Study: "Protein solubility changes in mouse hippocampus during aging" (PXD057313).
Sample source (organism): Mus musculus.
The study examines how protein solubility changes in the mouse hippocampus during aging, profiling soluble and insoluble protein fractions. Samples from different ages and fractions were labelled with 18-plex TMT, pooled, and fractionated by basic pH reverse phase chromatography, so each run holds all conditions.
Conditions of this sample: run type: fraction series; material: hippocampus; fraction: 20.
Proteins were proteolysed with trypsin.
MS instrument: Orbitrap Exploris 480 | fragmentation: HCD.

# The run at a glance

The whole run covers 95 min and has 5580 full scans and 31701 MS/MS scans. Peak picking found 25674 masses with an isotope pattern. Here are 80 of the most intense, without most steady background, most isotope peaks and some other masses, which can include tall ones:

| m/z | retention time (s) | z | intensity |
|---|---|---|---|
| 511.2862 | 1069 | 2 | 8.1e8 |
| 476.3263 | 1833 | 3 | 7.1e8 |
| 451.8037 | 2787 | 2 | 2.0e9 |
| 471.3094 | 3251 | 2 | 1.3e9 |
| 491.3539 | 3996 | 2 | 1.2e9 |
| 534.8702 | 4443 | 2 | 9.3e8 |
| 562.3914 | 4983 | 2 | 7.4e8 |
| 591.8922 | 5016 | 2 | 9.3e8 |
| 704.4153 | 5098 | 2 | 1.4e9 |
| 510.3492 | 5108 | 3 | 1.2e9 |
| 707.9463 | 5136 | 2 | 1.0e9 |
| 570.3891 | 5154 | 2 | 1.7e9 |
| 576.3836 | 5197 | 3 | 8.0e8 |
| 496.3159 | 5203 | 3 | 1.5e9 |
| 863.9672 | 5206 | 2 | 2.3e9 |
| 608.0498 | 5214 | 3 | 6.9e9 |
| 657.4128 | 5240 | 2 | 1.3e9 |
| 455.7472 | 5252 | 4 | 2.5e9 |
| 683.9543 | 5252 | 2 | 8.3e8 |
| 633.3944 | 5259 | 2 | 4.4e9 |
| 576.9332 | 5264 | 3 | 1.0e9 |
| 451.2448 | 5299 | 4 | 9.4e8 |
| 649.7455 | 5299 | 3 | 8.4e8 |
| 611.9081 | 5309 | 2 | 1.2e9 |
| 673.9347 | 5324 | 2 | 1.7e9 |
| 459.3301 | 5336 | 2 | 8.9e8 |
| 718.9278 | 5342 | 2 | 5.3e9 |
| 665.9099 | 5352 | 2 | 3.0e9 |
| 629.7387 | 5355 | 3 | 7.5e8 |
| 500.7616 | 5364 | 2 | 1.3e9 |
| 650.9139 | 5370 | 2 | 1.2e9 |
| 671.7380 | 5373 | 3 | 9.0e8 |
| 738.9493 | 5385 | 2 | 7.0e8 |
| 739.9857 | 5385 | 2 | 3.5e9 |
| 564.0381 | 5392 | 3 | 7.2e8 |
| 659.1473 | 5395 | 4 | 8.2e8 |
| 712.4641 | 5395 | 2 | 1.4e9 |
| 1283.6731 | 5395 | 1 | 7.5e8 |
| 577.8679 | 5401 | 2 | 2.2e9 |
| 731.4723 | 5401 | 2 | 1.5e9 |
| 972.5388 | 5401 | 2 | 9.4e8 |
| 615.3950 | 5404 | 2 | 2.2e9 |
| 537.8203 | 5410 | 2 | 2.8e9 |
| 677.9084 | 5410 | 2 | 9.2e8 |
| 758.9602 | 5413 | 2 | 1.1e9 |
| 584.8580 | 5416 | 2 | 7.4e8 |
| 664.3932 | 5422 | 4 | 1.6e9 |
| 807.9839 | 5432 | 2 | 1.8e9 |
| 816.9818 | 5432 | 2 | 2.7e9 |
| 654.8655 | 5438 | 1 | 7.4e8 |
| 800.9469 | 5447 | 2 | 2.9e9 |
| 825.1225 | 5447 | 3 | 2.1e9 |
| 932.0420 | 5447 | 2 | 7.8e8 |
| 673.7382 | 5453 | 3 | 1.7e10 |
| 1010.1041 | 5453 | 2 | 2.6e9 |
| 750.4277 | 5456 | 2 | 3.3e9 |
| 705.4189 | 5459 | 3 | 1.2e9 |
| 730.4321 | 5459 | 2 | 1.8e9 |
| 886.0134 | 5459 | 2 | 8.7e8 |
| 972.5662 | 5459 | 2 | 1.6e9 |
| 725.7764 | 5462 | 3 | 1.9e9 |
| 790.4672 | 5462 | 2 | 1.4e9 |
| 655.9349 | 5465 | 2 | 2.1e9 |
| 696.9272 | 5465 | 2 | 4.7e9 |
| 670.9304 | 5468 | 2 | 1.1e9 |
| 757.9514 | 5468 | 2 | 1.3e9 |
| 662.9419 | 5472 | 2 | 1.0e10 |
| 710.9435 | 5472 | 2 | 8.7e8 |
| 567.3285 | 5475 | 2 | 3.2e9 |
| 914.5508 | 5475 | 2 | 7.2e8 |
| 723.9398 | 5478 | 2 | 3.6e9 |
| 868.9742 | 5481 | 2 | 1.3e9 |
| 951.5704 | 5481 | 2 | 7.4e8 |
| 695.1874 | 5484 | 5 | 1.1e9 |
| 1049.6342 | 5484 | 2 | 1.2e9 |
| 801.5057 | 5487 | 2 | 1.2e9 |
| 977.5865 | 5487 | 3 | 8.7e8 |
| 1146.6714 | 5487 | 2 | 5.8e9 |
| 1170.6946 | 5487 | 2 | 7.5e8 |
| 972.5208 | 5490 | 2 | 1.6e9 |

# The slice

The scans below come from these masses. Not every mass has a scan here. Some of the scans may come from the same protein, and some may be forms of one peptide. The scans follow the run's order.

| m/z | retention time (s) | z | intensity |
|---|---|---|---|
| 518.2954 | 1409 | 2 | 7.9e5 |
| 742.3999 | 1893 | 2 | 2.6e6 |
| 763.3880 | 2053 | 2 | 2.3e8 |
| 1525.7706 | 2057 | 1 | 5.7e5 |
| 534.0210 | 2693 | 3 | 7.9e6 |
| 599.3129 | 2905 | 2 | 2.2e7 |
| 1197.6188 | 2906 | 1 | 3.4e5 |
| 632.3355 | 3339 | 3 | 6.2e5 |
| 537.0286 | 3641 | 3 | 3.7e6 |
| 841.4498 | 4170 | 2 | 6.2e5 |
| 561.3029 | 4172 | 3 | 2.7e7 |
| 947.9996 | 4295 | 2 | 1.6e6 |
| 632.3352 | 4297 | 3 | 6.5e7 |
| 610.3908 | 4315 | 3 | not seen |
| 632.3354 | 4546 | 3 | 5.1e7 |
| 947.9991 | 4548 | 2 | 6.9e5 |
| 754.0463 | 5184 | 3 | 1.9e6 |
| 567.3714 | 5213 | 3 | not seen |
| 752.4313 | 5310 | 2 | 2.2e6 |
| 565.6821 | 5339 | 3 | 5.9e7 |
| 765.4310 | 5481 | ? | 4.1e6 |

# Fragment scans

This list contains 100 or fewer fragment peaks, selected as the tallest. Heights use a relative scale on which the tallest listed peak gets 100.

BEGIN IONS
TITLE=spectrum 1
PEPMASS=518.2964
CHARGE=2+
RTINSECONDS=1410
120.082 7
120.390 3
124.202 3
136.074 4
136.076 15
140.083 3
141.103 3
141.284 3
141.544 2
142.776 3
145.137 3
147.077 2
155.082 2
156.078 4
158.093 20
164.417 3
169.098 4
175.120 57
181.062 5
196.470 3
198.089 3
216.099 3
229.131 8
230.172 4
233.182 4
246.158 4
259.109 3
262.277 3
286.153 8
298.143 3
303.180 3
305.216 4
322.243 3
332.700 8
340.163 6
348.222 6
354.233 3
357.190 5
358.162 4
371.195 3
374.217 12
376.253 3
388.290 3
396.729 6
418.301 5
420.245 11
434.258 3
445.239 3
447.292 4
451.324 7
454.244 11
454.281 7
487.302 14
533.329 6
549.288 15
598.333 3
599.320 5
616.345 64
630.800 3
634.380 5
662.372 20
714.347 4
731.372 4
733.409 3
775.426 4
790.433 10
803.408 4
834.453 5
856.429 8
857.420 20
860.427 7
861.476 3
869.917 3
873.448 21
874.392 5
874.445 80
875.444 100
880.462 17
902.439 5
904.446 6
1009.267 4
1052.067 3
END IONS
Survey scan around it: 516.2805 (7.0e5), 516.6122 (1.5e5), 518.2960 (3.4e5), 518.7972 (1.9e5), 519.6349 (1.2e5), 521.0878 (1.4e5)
Peptide: (+304.21)-DEIAGAR (confidence 99%)
Source protein: Catenin alpha-3 (Ctnna3, Q65CL1)
Peak labels: y1-NH3 158.093, y1 175.120, y2-NH3 229.131, y2 246.158, y3-NH3 286.153, y3 303.180, intact tag 305.216, y4-NH3 357.190, int EIAG 371.195, y4 374.217, b1 420.245, y5 487.302, b2 549.288, y6-H2O 598.333, y6-NH3 599.320, y6 616.345, a3 634.380, b3 662.372, b4 733.409, b5 790.433, b6 861.476

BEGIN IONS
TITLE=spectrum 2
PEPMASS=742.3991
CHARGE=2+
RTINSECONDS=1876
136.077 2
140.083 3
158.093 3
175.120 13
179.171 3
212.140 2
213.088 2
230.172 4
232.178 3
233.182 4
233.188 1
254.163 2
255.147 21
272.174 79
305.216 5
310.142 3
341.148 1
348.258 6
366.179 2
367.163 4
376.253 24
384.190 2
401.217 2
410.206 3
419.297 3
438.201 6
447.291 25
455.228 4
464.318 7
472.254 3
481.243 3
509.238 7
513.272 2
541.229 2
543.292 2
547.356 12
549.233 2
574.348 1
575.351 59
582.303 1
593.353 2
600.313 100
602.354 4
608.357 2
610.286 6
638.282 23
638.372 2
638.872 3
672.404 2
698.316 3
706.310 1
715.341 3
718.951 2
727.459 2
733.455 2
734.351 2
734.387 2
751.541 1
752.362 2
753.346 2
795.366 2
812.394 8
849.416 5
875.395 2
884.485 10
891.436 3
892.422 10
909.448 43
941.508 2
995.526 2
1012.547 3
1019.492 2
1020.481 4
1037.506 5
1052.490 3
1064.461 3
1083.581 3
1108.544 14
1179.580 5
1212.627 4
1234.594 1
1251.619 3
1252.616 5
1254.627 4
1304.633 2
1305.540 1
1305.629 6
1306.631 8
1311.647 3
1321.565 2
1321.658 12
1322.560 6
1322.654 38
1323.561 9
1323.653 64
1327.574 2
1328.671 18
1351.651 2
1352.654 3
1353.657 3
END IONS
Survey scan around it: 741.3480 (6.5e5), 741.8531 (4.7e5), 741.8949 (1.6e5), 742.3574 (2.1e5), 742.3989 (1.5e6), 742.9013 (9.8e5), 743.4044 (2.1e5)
Peptide: (+304.21)-AAQPPDGAAEPR (confidence 99%)
Source protein: Breakpoint cluster region protein (Bcr, Q6PAJ1)
Peak labels: y1-NH3 158.093, y1 175.120, int PD 213.088, y2-H2O 254.163, y2-NH3 255.147, y2 272.174, intact tag 305.216, int PPD 310.142, int PDGA 341.148, a1 348.258, int PPDG 367.163, b1 376.253, y3-NH3 384.190, y3 401.217, a2 419.297, int QPPD 438.201, b2 447.291, y9++ 455.228, y4 472.254, int PPDGAA 509.238, int PDGAAE 541.229, y5 543.292, a3 547.356, b3 575.351, y6-H2O 582.303, y6 600.313, b4 672.404, y7-NH3 698.316, y7 715.341, y8-NH3 795.366, y8 812.394, b6 884.485, y9-H2O 891.436, y9-NH3 892.422, y9 909.448, b7 941.508, b8-NH3 995.526, b8 1012.547, y10-H2O 1019.492, y10-NH3 1020.481, y10 1037.506, b9 1083.581, y11 1108.544, b10 1212.627

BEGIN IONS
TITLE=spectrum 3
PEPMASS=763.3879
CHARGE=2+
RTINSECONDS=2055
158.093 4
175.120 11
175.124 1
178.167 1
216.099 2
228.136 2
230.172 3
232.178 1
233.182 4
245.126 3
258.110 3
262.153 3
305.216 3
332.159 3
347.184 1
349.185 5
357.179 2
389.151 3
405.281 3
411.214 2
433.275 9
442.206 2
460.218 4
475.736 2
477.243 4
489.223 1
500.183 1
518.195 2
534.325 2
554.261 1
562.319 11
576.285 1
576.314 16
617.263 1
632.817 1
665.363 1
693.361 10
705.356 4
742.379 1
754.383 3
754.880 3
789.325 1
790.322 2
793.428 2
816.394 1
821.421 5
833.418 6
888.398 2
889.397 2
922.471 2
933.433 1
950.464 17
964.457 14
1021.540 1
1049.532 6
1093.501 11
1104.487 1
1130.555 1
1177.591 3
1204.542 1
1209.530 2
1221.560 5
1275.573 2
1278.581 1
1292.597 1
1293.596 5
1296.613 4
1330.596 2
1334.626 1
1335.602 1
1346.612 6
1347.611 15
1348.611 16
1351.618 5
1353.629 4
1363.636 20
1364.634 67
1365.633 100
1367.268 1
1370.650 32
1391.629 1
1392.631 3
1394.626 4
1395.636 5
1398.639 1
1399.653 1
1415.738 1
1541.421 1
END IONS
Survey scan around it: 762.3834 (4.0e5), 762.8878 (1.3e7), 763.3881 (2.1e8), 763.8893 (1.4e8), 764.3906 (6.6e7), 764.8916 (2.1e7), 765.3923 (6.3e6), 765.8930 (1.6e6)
Peptide: (+304.21)-QEMQEVQSSR (confidence 99%)
Source protein: Heterogeneous nuclear ribonucleoproteins A2/B1 (Hnrnpa2b1, O88569)
Peak labels: y1-NH3 158.093, y1 175.120, y2-NH3 245.126, y2 262.153, intact tag 305.216, y3-NH3 332.159, y3 349.185, int QEV 357.179, int EMQ 389.151, a1 405.281, b1 433.275, y4-NH3 460.218, y4 477.243, int EMQE 518.195, a2 534.325, b2 562.319, y5 576.314, a3 665.363, b3 693.361, y6 705.356, p-H2O++ 754.383, p-NH3++ 754.880, a4 793.428, y7-NH3 816.394, b4 821.421, y7 833.418, a5 922.471, b5-NH3 933.433, b5 950.464, y8 964.457, a6 1021.540, b6 1049.532, y9 1093.501, b7 1177.591, b9-NH3 1334.626

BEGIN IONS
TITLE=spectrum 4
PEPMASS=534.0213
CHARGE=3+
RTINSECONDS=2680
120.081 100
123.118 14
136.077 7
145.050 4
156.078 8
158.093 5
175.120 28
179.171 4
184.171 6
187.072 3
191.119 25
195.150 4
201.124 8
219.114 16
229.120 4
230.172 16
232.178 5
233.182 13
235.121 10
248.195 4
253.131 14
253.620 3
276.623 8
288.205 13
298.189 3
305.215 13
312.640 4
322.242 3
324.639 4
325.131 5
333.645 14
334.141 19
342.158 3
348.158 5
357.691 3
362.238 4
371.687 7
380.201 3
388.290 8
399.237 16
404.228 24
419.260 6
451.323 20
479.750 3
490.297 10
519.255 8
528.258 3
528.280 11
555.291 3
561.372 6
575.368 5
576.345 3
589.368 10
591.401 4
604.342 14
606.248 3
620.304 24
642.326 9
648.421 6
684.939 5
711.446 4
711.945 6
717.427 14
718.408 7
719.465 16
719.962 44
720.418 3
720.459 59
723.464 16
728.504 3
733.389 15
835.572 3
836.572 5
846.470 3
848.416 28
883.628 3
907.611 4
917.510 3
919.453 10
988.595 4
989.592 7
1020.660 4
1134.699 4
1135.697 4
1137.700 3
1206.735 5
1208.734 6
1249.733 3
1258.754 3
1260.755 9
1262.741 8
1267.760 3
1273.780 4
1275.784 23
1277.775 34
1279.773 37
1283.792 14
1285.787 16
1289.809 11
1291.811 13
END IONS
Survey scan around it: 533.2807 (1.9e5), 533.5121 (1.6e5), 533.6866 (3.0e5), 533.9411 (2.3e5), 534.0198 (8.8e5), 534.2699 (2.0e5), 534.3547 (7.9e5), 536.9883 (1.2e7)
Peptide: (+304.21)-GGANIK(+304.21)K(+304.21) (confidence 85%)
Source protein: Vigilin (Hdlbp, Q8VDJ3)
Peak labels: intact tag 305.215, b1 362.238, b2 419.260, y1 451.323, b3 490.297, b6++ 575.368, a4 576.345, y5++ 591.401, b4 604.342, b5 717.427, y2 883.628

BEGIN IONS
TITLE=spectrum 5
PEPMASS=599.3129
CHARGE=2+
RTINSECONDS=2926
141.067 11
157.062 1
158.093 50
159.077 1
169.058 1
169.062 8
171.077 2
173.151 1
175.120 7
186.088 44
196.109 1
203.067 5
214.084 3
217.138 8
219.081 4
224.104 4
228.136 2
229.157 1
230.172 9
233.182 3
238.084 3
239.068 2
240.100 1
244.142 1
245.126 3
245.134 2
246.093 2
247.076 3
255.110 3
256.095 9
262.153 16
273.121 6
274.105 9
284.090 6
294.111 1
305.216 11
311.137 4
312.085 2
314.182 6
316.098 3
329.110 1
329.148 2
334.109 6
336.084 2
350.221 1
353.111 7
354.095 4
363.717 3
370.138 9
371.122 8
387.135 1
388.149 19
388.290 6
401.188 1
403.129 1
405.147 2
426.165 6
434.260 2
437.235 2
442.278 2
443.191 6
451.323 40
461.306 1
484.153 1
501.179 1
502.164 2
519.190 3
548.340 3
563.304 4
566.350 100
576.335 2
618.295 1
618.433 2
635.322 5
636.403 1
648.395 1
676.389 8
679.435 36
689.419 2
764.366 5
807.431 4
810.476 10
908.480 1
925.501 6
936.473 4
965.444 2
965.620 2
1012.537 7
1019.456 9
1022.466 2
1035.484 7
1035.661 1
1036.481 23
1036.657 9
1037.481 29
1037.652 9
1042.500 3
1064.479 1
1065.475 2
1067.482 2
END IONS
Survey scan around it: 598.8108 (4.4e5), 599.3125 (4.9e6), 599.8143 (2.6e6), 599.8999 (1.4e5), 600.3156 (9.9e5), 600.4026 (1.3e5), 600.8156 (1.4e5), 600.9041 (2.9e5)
Peptide: (+304.21)-EELMESR (confidence 98%)
Source protein: Lamin-B1 (Lmnb1, P14733)
Peak labels: y1-NH3 158.093, y1 175.120, y2-H2O 244.142, y2-NH3 245.126, y2 262.153, intact tag 305.216, b1 434.260, b2 563.304, y5-NH3 618.295, y5 635.322, a3 648.395, b3 676.389, y6 764.366, b4 807.431, a5 908.480, b5 936.473

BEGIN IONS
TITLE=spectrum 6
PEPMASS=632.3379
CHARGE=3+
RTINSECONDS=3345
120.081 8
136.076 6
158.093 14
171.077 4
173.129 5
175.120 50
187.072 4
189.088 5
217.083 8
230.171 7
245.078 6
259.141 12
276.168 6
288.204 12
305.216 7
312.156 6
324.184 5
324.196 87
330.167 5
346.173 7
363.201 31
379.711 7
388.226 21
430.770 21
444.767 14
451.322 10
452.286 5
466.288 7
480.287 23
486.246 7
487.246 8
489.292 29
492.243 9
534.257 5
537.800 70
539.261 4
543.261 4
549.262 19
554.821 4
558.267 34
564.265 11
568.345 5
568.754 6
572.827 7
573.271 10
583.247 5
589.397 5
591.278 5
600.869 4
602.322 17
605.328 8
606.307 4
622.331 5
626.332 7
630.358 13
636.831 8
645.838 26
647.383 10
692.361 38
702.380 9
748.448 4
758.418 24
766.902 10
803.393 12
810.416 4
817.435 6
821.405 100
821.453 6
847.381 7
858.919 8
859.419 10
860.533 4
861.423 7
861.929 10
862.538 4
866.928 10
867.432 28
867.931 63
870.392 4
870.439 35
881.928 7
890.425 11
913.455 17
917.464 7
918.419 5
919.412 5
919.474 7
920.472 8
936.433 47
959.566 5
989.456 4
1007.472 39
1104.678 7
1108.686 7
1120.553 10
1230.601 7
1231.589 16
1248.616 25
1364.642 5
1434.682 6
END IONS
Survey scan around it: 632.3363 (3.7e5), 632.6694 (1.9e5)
Peptide: (+304.21)-RADQLADESLESTR (confidence 99%)
Source protein: Synaptosomal-associated protein 25 (Snap25, P60879)
Peak labels: y1-NH3 158.093, int ST-H2O 171.077, y1 175.120, int AD 187.072, int ST 189.088, int ES 217.083, int DE 245.078, y2-NH3 259.141, y2 276.168, intact tag 305.216, int ESL-H2O 312.156, b3++ 324.196, int ESL 330.167, y3-NH3 346.173, y3 363.201, b4-NH3++ 379.711, b4++ 388.226, b5++ 444.767, b6++ 480.287, y4 492.243, b7++ 537.800, b8++ 602.322, y5 605.328, p-H2O+++ 626.332, b3-NH3 630.358, b9-H2O++ 636.831, b9++ 645.838, b3 647.383, y6 692.361, b10++ 702.380, b4-NH3 758.418, b11++ 766.902, y7-H2O 803.393, b12++ 810.416, y7 821.405, y8-H2O 918.419, y8-NH3 919.412, y8 936.433, b6 959.566, y9-H2O 989.456, y9 1007.472, y10 1120.553, y11-H2O 1230.601, y11-NH3 1231.589, y11 1248.616, y13 1434.682

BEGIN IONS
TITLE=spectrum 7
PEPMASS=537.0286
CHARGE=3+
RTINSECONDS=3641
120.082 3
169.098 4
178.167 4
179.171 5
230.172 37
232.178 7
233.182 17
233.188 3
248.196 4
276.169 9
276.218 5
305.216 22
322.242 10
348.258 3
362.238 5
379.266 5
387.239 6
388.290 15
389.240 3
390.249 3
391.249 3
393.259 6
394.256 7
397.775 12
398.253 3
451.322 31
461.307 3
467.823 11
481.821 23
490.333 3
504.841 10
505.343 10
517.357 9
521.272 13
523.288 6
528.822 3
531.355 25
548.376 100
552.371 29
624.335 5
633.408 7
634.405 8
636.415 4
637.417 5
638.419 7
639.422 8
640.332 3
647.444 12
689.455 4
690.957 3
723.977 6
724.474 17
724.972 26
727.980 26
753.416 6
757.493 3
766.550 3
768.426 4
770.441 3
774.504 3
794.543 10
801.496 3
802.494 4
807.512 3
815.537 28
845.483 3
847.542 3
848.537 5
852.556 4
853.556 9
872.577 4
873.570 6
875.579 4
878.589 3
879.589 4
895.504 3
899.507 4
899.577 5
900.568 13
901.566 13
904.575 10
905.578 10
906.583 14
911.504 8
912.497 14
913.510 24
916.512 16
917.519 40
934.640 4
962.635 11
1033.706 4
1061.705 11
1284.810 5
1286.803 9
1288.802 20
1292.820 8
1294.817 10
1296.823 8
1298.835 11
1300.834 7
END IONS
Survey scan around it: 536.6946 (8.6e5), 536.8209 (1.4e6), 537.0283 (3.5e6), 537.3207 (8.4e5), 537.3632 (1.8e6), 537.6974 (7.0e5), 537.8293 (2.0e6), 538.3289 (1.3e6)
Peptide: (+304.21)-GK(+304.21)PAVPK(+304.21) (confidence 95%)
Source protein: Striatin-interacting proteins 2 (Strip2, Q8C9H6)
Peak labels: intact tag 305.216, b1 362.238, b2++ 397.775, y1 451.322, b4++ 481.821, b5++ 531.355, y2 548.376, y3 647.444, a2 766.550, b2 794.543, y5 815.537, a4 934.640, b4 962.635, a5 1033.706, b5 1061.705

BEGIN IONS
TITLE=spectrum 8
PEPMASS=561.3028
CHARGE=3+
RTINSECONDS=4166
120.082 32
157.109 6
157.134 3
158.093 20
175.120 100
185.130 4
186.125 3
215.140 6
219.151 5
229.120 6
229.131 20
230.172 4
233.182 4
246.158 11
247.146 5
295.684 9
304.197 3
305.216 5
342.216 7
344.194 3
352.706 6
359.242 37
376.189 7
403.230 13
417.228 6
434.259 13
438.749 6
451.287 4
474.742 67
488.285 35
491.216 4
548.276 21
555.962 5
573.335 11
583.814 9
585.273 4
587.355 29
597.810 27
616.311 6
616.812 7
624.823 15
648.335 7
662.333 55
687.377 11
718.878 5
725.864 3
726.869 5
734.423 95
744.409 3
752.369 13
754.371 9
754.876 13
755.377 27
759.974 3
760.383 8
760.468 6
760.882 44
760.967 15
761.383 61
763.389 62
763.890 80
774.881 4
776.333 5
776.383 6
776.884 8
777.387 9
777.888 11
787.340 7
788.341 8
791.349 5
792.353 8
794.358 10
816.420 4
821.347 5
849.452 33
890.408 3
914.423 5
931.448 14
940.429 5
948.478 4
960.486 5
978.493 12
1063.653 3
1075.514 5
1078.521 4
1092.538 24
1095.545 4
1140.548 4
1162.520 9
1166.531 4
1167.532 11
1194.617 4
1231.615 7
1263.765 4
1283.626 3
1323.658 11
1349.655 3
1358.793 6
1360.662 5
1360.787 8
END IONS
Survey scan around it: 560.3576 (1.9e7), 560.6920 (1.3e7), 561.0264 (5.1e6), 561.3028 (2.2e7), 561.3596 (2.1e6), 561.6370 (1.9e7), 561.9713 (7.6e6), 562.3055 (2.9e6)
Peptide: (+304.21)-ERNEDFVEIAR (confidence 99%)
Source protein: Synaptojanin-1 (Synj1, Q8CHC4)
Peak labels: imm(F) 120.082, y1-H2O 157.109, int IA-CO 157.134, y1-NH3 158.093, y1 175.120, int IA 185.130, int FV-CO 219.151, int VE 229.120, y2-NH3 229.131, y2 246.158, int FV 247.146, b2++ 295.684, intact tag 305.216, y3-NH3 342.216, b3-NH3++ 344.194, b3++ 352.706, y3 359.242, int FVE 376.189, b4++ 417.228, b1 434.259, b5++ 474.742, y4 488.285, int EDFV 491.216, b6++ 548.276, b2-NH3 573.335, y5 587.355, b7++ 597.810, y10-NH3++ 616.311, y10-NH3++ 13C 616.812, y10++ 624.823, b8++ 662.333, b3-NH3 687.377, b9++ 718.878, y6 734.423, b4-NH3 816.420, y7 849.452, b5-NH3 931.448, b5 948.478, y8-H2O 960.486, y8 978.493, y9-NH3 1075.514, b6-NH3 1078.521, y9 1092.538, b6 1095.545, b7 1194.617, y10-NH3 1231.615, b8 1323.658

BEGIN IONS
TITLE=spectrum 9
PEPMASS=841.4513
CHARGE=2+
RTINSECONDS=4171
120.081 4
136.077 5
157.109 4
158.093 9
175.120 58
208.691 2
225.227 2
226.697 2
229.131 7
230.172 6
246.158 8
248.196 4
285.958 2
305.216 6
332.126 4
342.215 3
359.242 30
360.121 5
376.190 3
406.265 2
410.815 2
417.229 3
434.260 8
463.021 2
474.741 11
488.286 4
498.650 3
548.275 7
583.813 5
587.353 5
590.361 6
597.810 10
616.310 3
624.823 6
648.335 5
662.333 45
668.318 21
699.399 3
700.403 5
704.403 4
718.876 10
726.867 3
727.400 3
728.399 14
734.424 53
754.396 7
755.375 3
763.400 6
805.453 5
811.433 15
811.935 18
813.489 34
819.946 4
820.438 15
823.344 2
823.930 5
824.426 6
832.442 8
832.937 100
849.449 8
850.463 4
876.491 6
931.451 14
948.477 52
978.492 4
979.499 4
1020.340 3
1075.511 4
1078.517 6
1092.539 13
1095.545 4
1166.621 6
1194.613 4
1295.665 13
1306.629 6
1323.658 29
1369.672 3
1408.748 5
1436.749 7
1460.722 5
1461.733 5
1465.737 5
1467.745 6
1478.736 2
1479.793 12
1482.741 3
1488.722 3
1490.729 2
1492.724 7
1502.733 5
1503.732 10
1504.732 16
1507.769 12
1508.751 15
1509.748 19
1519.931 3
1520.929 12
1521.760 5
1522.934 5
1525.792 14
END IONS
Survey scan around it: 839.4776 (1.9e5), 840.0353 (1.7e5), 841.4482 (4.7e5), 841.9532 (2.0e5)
Same neutral mass as scan 8, in a different charge state and at about the same time. Shared peaks include scan 8's y3, y4, y5, y6, y7, y8, y9 and y10++.
Peptide: (+304.21)-ERNEDFVEIAR (confidence 99%)
Source protein: Synaptojanin-1 (Synj1, Q8CHC4)
Peak labels: imm(F) 120.081, y1-H2O 157.109, y1-NH3 158.093, y1 175.120, y2-NH3 229.131, y2 246.158, intact tag 305.216, y3-NH3 342.215, y3 359.242, int FVE 376.190, a1 406.265, b1 434.260, b5++ 474.741, y4 488.286, b6++ 548.275, y5 587.353, b2 590.361, b7++ 597.810, y10-NH3++ 616.310, y10++ 624.823, b8++ 662.333, b3 704.403, b9++ 718.876, y6 734.424, b10++ 754.396, p-H2O++ 832.442, p-NH3++ 832.937, y7 849.449, b5-NH3 931.451, b5 948.477, y8 978.492, y8 13C 979.499, y9-NH3 1075.511, b6-NH3 1078.517, y9 1092.539, b6 1095.545, a7 1166.621, b7 1194.613, a8 1295.665, b8-NH3 1306.629, b8 1323.658, a9 1408.748, b9 1436.749, a10 1479.793, b10 1507.769

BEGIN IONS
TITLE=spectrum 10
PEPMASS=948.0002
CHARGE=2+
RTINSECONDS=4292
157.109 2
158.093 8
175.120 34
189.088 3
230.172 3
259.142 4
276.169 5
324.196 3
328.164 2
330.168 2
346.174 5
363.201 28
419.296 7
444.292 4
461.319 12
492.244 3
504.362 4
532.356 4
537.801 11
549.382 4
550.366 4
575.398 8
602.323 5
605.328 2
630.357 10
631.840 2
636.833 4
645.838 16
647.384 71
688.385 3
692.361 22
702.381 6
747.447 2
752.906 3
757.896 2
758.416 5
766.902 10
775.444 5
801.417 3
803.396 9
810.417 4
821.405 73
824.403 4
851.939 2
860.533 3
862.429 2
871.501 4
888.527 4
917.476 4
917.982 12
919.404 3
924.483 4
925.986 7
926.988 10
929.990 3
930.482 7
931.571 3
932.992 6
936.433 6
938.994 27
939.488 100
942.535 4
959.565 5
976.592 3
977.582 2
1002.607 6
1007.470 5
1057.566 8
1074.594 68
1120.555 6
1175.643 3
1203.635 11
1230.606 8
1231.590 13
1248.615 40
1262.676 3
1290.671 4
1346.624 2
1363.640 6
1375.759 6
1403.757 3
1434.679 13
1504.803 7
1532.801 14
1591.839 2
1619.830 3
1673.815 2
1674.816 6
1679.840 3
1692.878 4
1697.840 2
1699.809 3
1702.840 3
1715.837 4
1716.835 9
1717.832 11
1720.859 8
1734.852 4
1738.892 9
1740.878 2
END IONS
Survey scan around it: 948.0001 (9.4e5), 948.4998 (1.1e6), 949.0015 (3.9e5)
Same neutral mass as scan 6, in a different charge state, but 16 min later. Shared peaks include scan 6's y5, y6, y7, y8, y9, y10, y11 and y13.
Peptide: (+304.21)-RADQLADESLESTR (confidence 99%)
Source protein: Synaptosomal-associated protein 25 (Snap25, P60879)
Peak labels: y1-H2O 157.109, y1-NH3 158.093, y1 175.120, int ST 189.088, y2-NH3 259.142, y2 276.169, int ESL 330.168, y3-NH3 346.174, y3 363.201, b1 461.319, y4 492.244, a2 504.362, b2 532.356, b7++ 537.801, b8++ 602.323, y5 605.328, b3-NH3 630.357, b9-H2O++ 636.833, b9++ 645.838, b3 647.384, y6 692.361, b10++ 702.381, a4 747.447, b11-H2O++ 757.896, b4-NH3 758.416, b11++ 766.902, b4 775.444, b12-H2O++ 801.417, y7-H2O 803.396, b12++ 810.417, y7 821.405, b13-H2O++ 851.939, a5 860.533, b5-NH3 871.501, b5 888.527, y8-NH3 919.404, a6 931.571, y8 936.433, p-H2O++ 938.994, p-NH3++ 939.488, b6-NH3 942.535, b6 959.565, y9 1007.470, b7-NH3 1057.566, b7 1074.594, y10 1120.555, a8 1175.643, b8 1203.635, y11-H2O 1230.606, y11-NH3 1231.590, y11 1248.615, a9 1262.676, b9 1290.671, y12-NH3 1346.624, y12 1363.640, a10 1375.759, b10 1403.757, y13 1434.679, a11 1504.803, b11 1532.801, a12 1591.839, b12 1619.830

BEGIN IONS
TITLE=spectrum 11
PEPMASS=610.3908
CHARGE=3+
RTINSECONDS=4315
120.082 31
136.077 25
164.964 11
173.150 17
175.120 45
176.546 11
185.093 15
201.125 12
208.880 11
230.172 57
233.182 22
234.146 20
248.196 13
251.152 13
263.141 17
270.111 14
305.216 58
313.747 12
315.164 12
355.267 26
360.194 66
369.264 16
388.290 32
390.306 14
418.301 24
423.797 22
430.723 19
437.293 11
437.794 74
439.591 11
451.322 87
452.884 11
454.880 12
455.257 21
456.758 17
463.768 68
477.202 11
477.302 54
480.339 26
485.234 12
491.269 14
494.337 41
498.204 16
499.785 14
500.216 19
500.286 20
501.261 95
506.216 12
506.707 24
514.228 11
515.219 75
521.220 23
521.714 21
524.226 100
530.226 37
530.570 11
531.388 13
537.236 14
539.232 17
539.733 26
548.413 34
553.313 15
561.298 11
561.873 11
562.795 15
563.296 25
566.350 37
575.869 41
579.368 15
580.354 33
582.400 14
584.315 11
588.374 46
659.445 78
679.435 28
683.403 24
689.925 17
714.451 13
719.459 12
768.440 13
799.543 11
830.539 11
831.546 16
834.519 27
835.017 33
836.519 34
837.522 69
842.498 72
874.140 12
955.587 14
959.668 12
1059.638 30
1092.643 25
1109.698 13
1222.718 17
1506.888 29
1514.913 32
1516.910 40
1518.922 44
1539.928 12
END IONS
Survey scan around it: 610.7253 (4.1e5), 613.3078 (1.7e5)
Peptide: (+304.21)-K(+304.21)HIYIDK(+304.21) (confidence 99%)
Source protein: Succinate--CoA ligase [ADP/GDP-forming] subunit alpha, mitochondrial (Suclg1, Q9WUM5)
Peak labels: imm(Y) 136.077, intact tag 305.216, b1++ 369.264, b2++ 437.794, y1 451.322, b3++ 494.337, y2 566.350, b4++ 575.869, y3 679.435, b6++ 689.925, y4 842.498, y5 955.587, a3 959.668, y6 1092.643

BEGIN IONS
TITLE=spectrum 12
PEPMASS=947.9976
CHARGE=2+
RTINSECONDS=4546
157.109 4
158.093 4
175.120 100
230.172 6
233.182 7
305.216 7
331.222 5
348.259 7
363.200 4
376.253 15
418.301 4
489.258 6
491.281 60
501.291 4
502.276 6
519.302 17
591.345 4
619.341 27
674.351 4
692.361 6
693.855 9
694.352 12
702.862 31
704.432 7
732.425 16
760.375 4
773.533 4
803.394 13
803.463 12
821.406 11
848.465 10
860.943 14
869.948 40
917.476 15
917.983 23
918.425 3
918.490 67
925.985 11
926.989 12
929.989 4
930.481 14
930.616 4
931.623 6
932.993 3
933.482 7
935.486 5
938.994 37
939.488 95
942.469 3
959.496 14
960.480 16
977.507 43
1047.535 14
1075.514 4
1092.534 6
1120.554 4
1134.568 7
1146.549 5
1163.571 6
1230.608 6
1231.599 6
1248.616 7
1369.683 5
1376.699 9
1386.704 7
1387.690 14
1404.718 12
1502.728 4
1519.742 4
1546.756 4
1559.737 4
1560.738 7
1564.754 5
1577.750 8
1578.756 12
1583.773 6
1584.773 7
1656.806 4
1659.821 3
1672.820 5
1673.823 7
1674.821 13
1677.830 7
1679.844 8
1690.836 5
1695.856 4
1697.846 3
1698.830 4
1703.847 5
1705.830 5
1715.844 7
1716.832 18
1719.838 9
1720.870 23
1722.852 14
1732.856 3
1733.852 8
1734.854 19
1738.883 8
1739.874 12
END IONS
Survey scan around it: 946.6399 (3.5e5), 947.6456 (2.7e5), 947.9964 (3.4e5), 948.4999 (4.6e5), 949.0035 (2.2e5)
Peptide: (+304.21)-ADQLADESLESTRR (confidence 99%)
Source protein: Synaptosomal-associated protein 25 (Snap25, P60879)
Peak labels: y1-H2O 157.109, y1-NH3 158.093, y1 175.120, intact tag 305.216, y2 331.222, a1 348.259, b1 376.253, y8++ 489.258, b2 491.281, y4-H2O 501.291, y4-NH3 502.276, y4 519.302, a3 591.345, b3 619.341, y12-H2O++ 693.855, y12-NH3++ 694.352, y12++ 702.862, a4 704.432, b4 732.425, y13++ 760.375, b5 803.463, y7 848.465, b13++ 860.943, b6 918.490, p-H2O++ 938.994, p-NH3++ 939.488, y8-H2O 959.496, y8-NH3 960.480, y8 977.507, b7 1047.535, y9-NH3 1075.514, y9 1092.534, b8 1134.568, y10-NH3 1146.549, y10 1163.571, b10 1376.699, y12-H2O 1386.704, y12-NH3 1387.690, y12 1404.718, y13-NH3 1502.728, y13 1519.742, b12-H2O 1546.756, b13-NH3 1703.847, b13 1720.870

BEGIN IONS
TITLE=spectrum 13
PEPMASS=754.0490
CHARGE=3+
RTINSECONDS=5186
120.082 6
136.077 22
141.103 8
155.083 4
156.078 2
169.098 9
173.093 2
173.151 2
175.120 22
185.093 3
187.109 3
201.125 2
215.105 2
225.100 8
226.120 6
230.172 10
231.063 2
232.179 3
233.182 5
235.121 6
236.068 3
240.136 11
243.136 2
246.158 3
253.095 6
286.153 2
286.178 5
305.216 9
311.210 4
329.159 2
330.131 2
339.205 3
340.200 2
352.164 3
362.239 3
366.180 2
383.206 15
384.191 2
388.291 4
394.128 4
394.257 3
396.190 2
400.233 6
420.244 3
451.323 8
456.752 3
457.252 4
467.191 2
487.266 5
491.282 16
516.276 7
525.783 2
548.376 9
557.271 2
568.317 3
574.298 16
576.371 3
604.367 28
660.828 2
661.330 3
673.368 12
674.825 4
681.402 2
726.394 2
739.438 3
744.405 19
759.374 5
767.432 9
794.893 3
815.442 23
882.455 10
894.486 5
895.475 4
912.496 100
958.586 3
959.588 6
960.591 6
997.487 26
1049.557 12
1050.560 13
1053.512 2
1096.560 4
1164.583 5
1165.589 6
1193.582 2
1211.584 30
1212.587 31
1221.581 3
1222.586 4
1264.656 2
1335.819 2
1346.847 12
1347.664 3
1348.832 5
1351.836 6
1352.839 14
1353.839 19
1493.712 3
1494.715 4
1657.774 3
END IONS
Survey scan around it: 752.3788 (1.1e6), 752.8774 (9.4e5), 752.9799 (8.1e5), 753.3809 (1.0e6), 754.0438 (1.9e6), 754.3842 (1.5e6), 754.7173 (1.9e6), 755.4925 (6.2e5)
Peptide: (+304.21)-GELYDDVDHPAAVSSPQR (confidence 99%)
Source protein: Src kinase-associated phosphoprotein 2 (Skap2, Q3UND0)
Peak labels: imm(Y) 136.077, int PA-CO 141.103, int PA 169.098, y1 175.120, int SP 185.093, int VS 187.109, int DV 215.105, int DH-CO 225.100, int PQ 226.120, int DD 231.063, int HP 235.121, int PAA 240.136, int EL 243.136, int DH 253.095, y2-NH3 286.153, intact tag 305.216, int DDV 330.131, int PAAV 339.205, int VDH 352.164, b1 362.239, y3-NH3 383.206, int YDD 394.128, y3 400.233, y9++ 456.752, int DVDH 467.191, y4 487.266, b2 491.282, y10-H2O++ 516.276, y5-NH3 557.271, y5 574.298, a3 576.371, b3 604.367, y6 673.368, b9++ 674.825, y7-H2O 726.394, a4 739.438, y7 744.405, b4 767.432, y8 815.442, b5 882.455, y9-H2O 894.486, y9-NH3 895.475, y9 912.496, b6 997.487, y10 1049.557, y10 13C 1050.560, b7 1096.560, y11 1164.583, y11 13C 1165.589, b8-H2O 1193.582, b8 1211.584, b8 13C 1212.587, y14 1493.712, y14 13C 1494.715

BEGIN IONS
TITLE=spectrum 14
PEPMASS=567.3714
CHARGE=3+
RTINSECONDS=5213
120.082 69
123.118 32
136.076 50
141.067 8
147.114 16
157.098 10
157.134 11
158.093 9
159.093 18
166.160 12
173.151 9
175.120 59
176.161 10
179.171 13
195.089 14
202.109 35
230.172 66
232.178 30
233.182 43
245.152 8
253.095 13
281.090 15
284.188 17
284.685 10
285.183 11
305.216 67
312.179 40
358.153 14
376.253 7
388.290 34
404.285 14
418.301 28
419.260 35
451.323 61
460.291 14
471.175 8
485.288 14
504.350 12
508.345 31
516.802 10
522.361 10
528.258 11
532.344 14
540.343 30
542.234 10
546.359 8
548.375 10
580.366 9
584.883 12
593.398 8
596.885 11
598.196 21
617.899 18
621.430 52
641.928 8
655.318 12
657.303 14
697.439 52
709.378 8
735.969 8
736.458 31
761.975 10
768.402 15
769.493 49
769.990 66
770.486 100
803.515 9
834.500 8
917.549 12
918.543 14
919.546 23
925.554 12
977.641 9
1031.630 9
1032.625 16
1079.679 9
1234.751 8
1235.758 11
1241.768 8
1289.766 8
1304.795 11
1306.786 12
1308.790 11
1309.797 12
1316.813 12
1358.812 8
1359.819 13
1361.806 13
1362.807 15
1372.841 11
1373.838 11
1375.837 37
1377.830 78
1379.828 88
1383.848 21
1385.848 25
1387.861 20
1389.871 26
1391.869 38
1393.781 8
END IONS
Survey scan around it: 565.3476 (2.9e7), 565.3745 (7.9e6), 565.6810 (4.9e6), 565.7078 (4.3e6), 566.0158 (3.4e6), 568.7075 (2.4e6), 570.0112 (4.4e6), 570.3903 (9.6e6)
Peptide: (+304.21)-NLK(+304.21)DLGK(+304.21) (confidence 90%)
Source protein: a variant or close relative of Synaptosomal-associated protein 25 (Snap25, P60879)
Peak labels: intact tag 305.216, b1 419.260, y1 451.323, a2 504.350, y2 508.345, b2 532.344, b4++ 540.343, y5++ 584.883, b5++ 596.885, y3 621.430, y4 736.458, b4 1079.679

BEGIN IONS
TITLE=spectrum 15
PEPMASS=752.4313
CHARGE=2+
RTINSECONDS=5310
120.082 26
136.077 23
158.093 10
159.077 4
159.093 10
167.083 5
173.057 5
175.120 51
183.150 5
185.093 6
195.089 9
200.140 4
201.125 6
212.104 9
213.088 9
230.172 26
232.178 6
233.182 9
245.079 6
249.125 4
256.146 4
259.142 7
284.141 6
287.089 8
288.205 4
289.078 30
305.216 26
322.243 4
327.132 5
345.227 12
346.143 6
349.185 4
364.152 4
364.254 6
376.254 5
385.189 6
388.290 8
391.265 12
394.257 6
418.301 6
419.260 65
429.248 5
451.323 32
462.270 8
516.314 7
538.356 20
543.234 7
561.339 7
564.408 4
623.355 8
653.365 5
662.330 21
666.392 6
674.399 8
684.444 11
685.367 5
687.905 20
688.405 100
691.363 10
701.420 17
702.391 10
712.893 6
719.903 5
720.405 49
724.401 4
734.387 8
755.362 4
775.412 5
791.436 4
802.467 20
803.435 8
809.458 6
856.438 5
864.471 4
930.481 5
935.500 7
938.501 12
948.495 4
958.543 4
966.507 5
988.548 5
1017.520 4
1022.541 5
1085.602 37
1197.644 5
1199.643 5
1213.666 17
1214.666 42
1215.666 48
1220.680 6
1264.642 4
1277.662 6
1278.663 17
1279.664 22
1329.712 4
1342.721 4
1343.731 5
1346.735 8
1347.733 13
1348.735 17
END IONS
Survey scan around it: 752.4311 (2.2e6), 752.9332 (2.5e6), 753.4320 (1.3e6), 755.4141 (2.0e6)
Peptide: (+304.21)-NPWTYSK(+304.21) (confidence 99%)
Source protein: Glutamyl-tRNA(Gln) amidotransferase subunit A, mitochondrial (Qrsl1, Q9CZN8)
Peak labels: imm(Y) 136.077, imm(W) 159.093, intact tag 305.216, int PWT 385.189, a1 391.265, b1 419.260, y1 451.323, b2 516.314, y2 538.356, a3 674.399, b3-NH3 685.367, y3 701.420, b3 702.391, y4 802.467, b4 803.435, b5-H2O 948.495, b5 966.507, y5 988.548, y6 1085.602

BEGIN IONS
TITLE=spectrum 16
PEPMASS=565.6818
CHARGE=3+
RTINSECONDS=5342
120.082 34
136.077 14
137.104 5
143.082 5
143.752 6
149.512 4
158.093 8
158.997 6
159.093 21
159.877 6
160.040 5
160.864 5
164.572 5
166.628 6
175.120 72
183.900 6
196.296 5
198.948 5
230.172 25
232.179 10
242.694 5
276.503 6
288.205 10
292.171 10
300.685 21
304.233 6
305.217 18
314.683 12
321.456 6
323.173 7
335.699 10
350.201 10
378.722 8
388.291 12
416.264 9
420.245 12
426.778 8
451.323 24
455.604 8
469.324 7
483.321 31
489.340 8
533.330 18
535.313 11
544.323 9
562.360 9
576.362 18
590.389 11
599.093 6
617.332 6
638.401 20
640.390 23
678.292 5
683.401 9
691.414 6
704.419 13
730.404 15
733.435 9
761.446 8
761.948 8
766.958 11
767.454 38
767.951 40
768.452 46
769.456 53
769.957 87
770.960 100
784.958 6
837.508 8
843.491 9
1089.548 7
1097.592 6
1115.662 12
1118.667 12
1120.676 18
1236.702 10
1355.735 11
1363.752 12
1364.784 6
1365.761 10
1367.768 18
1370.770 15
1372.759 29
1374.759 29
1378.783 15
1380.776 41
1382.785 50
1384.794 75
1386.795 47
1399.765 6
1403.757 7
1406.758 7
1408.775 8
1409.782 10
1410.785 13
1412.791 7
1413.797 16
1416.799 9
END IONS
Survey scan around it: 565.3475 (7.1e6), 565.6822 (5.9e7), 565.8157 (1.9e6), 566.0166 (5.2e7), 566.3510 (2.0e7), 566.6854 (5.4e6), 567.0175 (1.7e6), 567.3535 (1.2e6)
Peptide: (+304.21)-DK(+304.21)LWQQLR (confidence 99%)
Source protein: Oxygen-dependent coproporphyrinogen-III oxidase, mitochondrial (Cpox, P36552)
Peak labels: y1-NH3 158.093, imm(W) 159.093, y1 175.120, y2 288.205, intact tag 305.217, y3 416.264, b1 420.245, b2++ 426.778, b3++ 483.321, y4 544.323, b4++ 576.362, y7++ 638.401, b5++ 640.390, b6++ 704.419, y5 730.404, y6 843.491

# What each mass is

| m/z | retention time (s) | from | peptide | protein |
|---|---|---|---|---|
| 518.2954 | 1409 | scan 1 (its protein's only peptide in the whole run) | (+304.21)-DEIAGAR | Ctnna3 (rests on one peptide) |
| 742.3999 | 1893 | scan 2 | (+304.21)-AAQPPDGAAEPR | Bcr |
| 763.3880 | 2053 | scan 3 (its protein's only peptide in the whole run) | (+304.21)-QEMQEVQSSR | Hnrnpa2b1 (rests on one peptide) |
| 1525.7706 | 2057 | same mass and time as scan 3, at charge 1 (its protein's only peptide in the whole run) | (+304.21)-QEMQEVQSSR | Hnrnpa2b1 (rests on one peptide) |
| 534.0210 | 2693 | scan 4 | (+304.21)-GGANIK(+304.21)K(+304.21) | Hdlbp |
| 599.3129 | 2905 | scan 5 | (+304.21)-EELMESR | Lmnb1 |
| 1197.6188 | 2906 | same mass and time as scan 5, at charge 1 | (+304.21)-EELMESR | Lmnb1 |
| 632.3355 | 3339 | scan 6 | (+304.21)-RADQLADESLESTR | Snap25 |
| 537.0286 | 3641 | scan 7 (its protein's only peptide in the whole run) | (+304.21)-GK(+304.21)PAVPK(+304.21) | Strip2 (rests on one peptide) |
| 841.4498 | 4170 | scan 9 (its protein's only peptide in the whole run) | (+304.21)-ERNEDFVEIAR | Synj1 (rests on one peptide) |
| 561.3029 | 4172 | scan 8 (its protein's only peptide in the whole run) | (+304.21)-ERNEDFVEIAR | Synj1 (rests on one peptide) |
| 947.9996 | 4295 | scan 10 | (+304.21)-RADQLADESLESTR | Snap25 |
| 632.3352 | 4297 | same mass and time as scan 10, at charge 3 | (+304.21)-RADQLADESLESTR | Snap25 |
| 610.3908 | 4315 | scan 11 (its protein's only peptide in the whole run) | (+304.21)-K(+304.21)HIYIDK(+304.21) | Suclg1 (rests on one peptide) |
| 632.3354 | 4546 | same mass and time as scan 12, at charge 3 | (+304.21)-ADQLADESLESTRR | Snap25 |
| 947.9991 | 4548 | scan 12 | (+304.21)-ADQLADESLESTRR | Snap25 |
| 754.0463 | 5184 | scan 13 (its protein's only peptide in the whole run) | (+304.21)-GELYDDVDHPAAVSSPQR | Skap2 (rests on one peptide) |
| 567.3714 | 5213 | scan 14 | (+304.21)-NLK(+304.21)DLGK(+304.21) | a variant or close relative of Snap25 |
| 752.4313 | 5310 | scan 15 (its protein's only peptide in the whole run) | (+304.21)-NPWTYSK(+304.21) | Qrsl1 (rests on one peptide) |
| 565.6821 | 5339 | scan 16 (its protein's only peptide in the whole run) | (+304.21)-DK(+304.21)LWQQLR | Cpox (rests on one peptide) |
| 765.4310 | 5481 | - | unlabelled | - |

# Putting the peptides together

- Scans 6, 10, 12 and 14: 3 peptides of Synaptosomal-associated protein 25 (Snap25, P60879) or of its close relatives.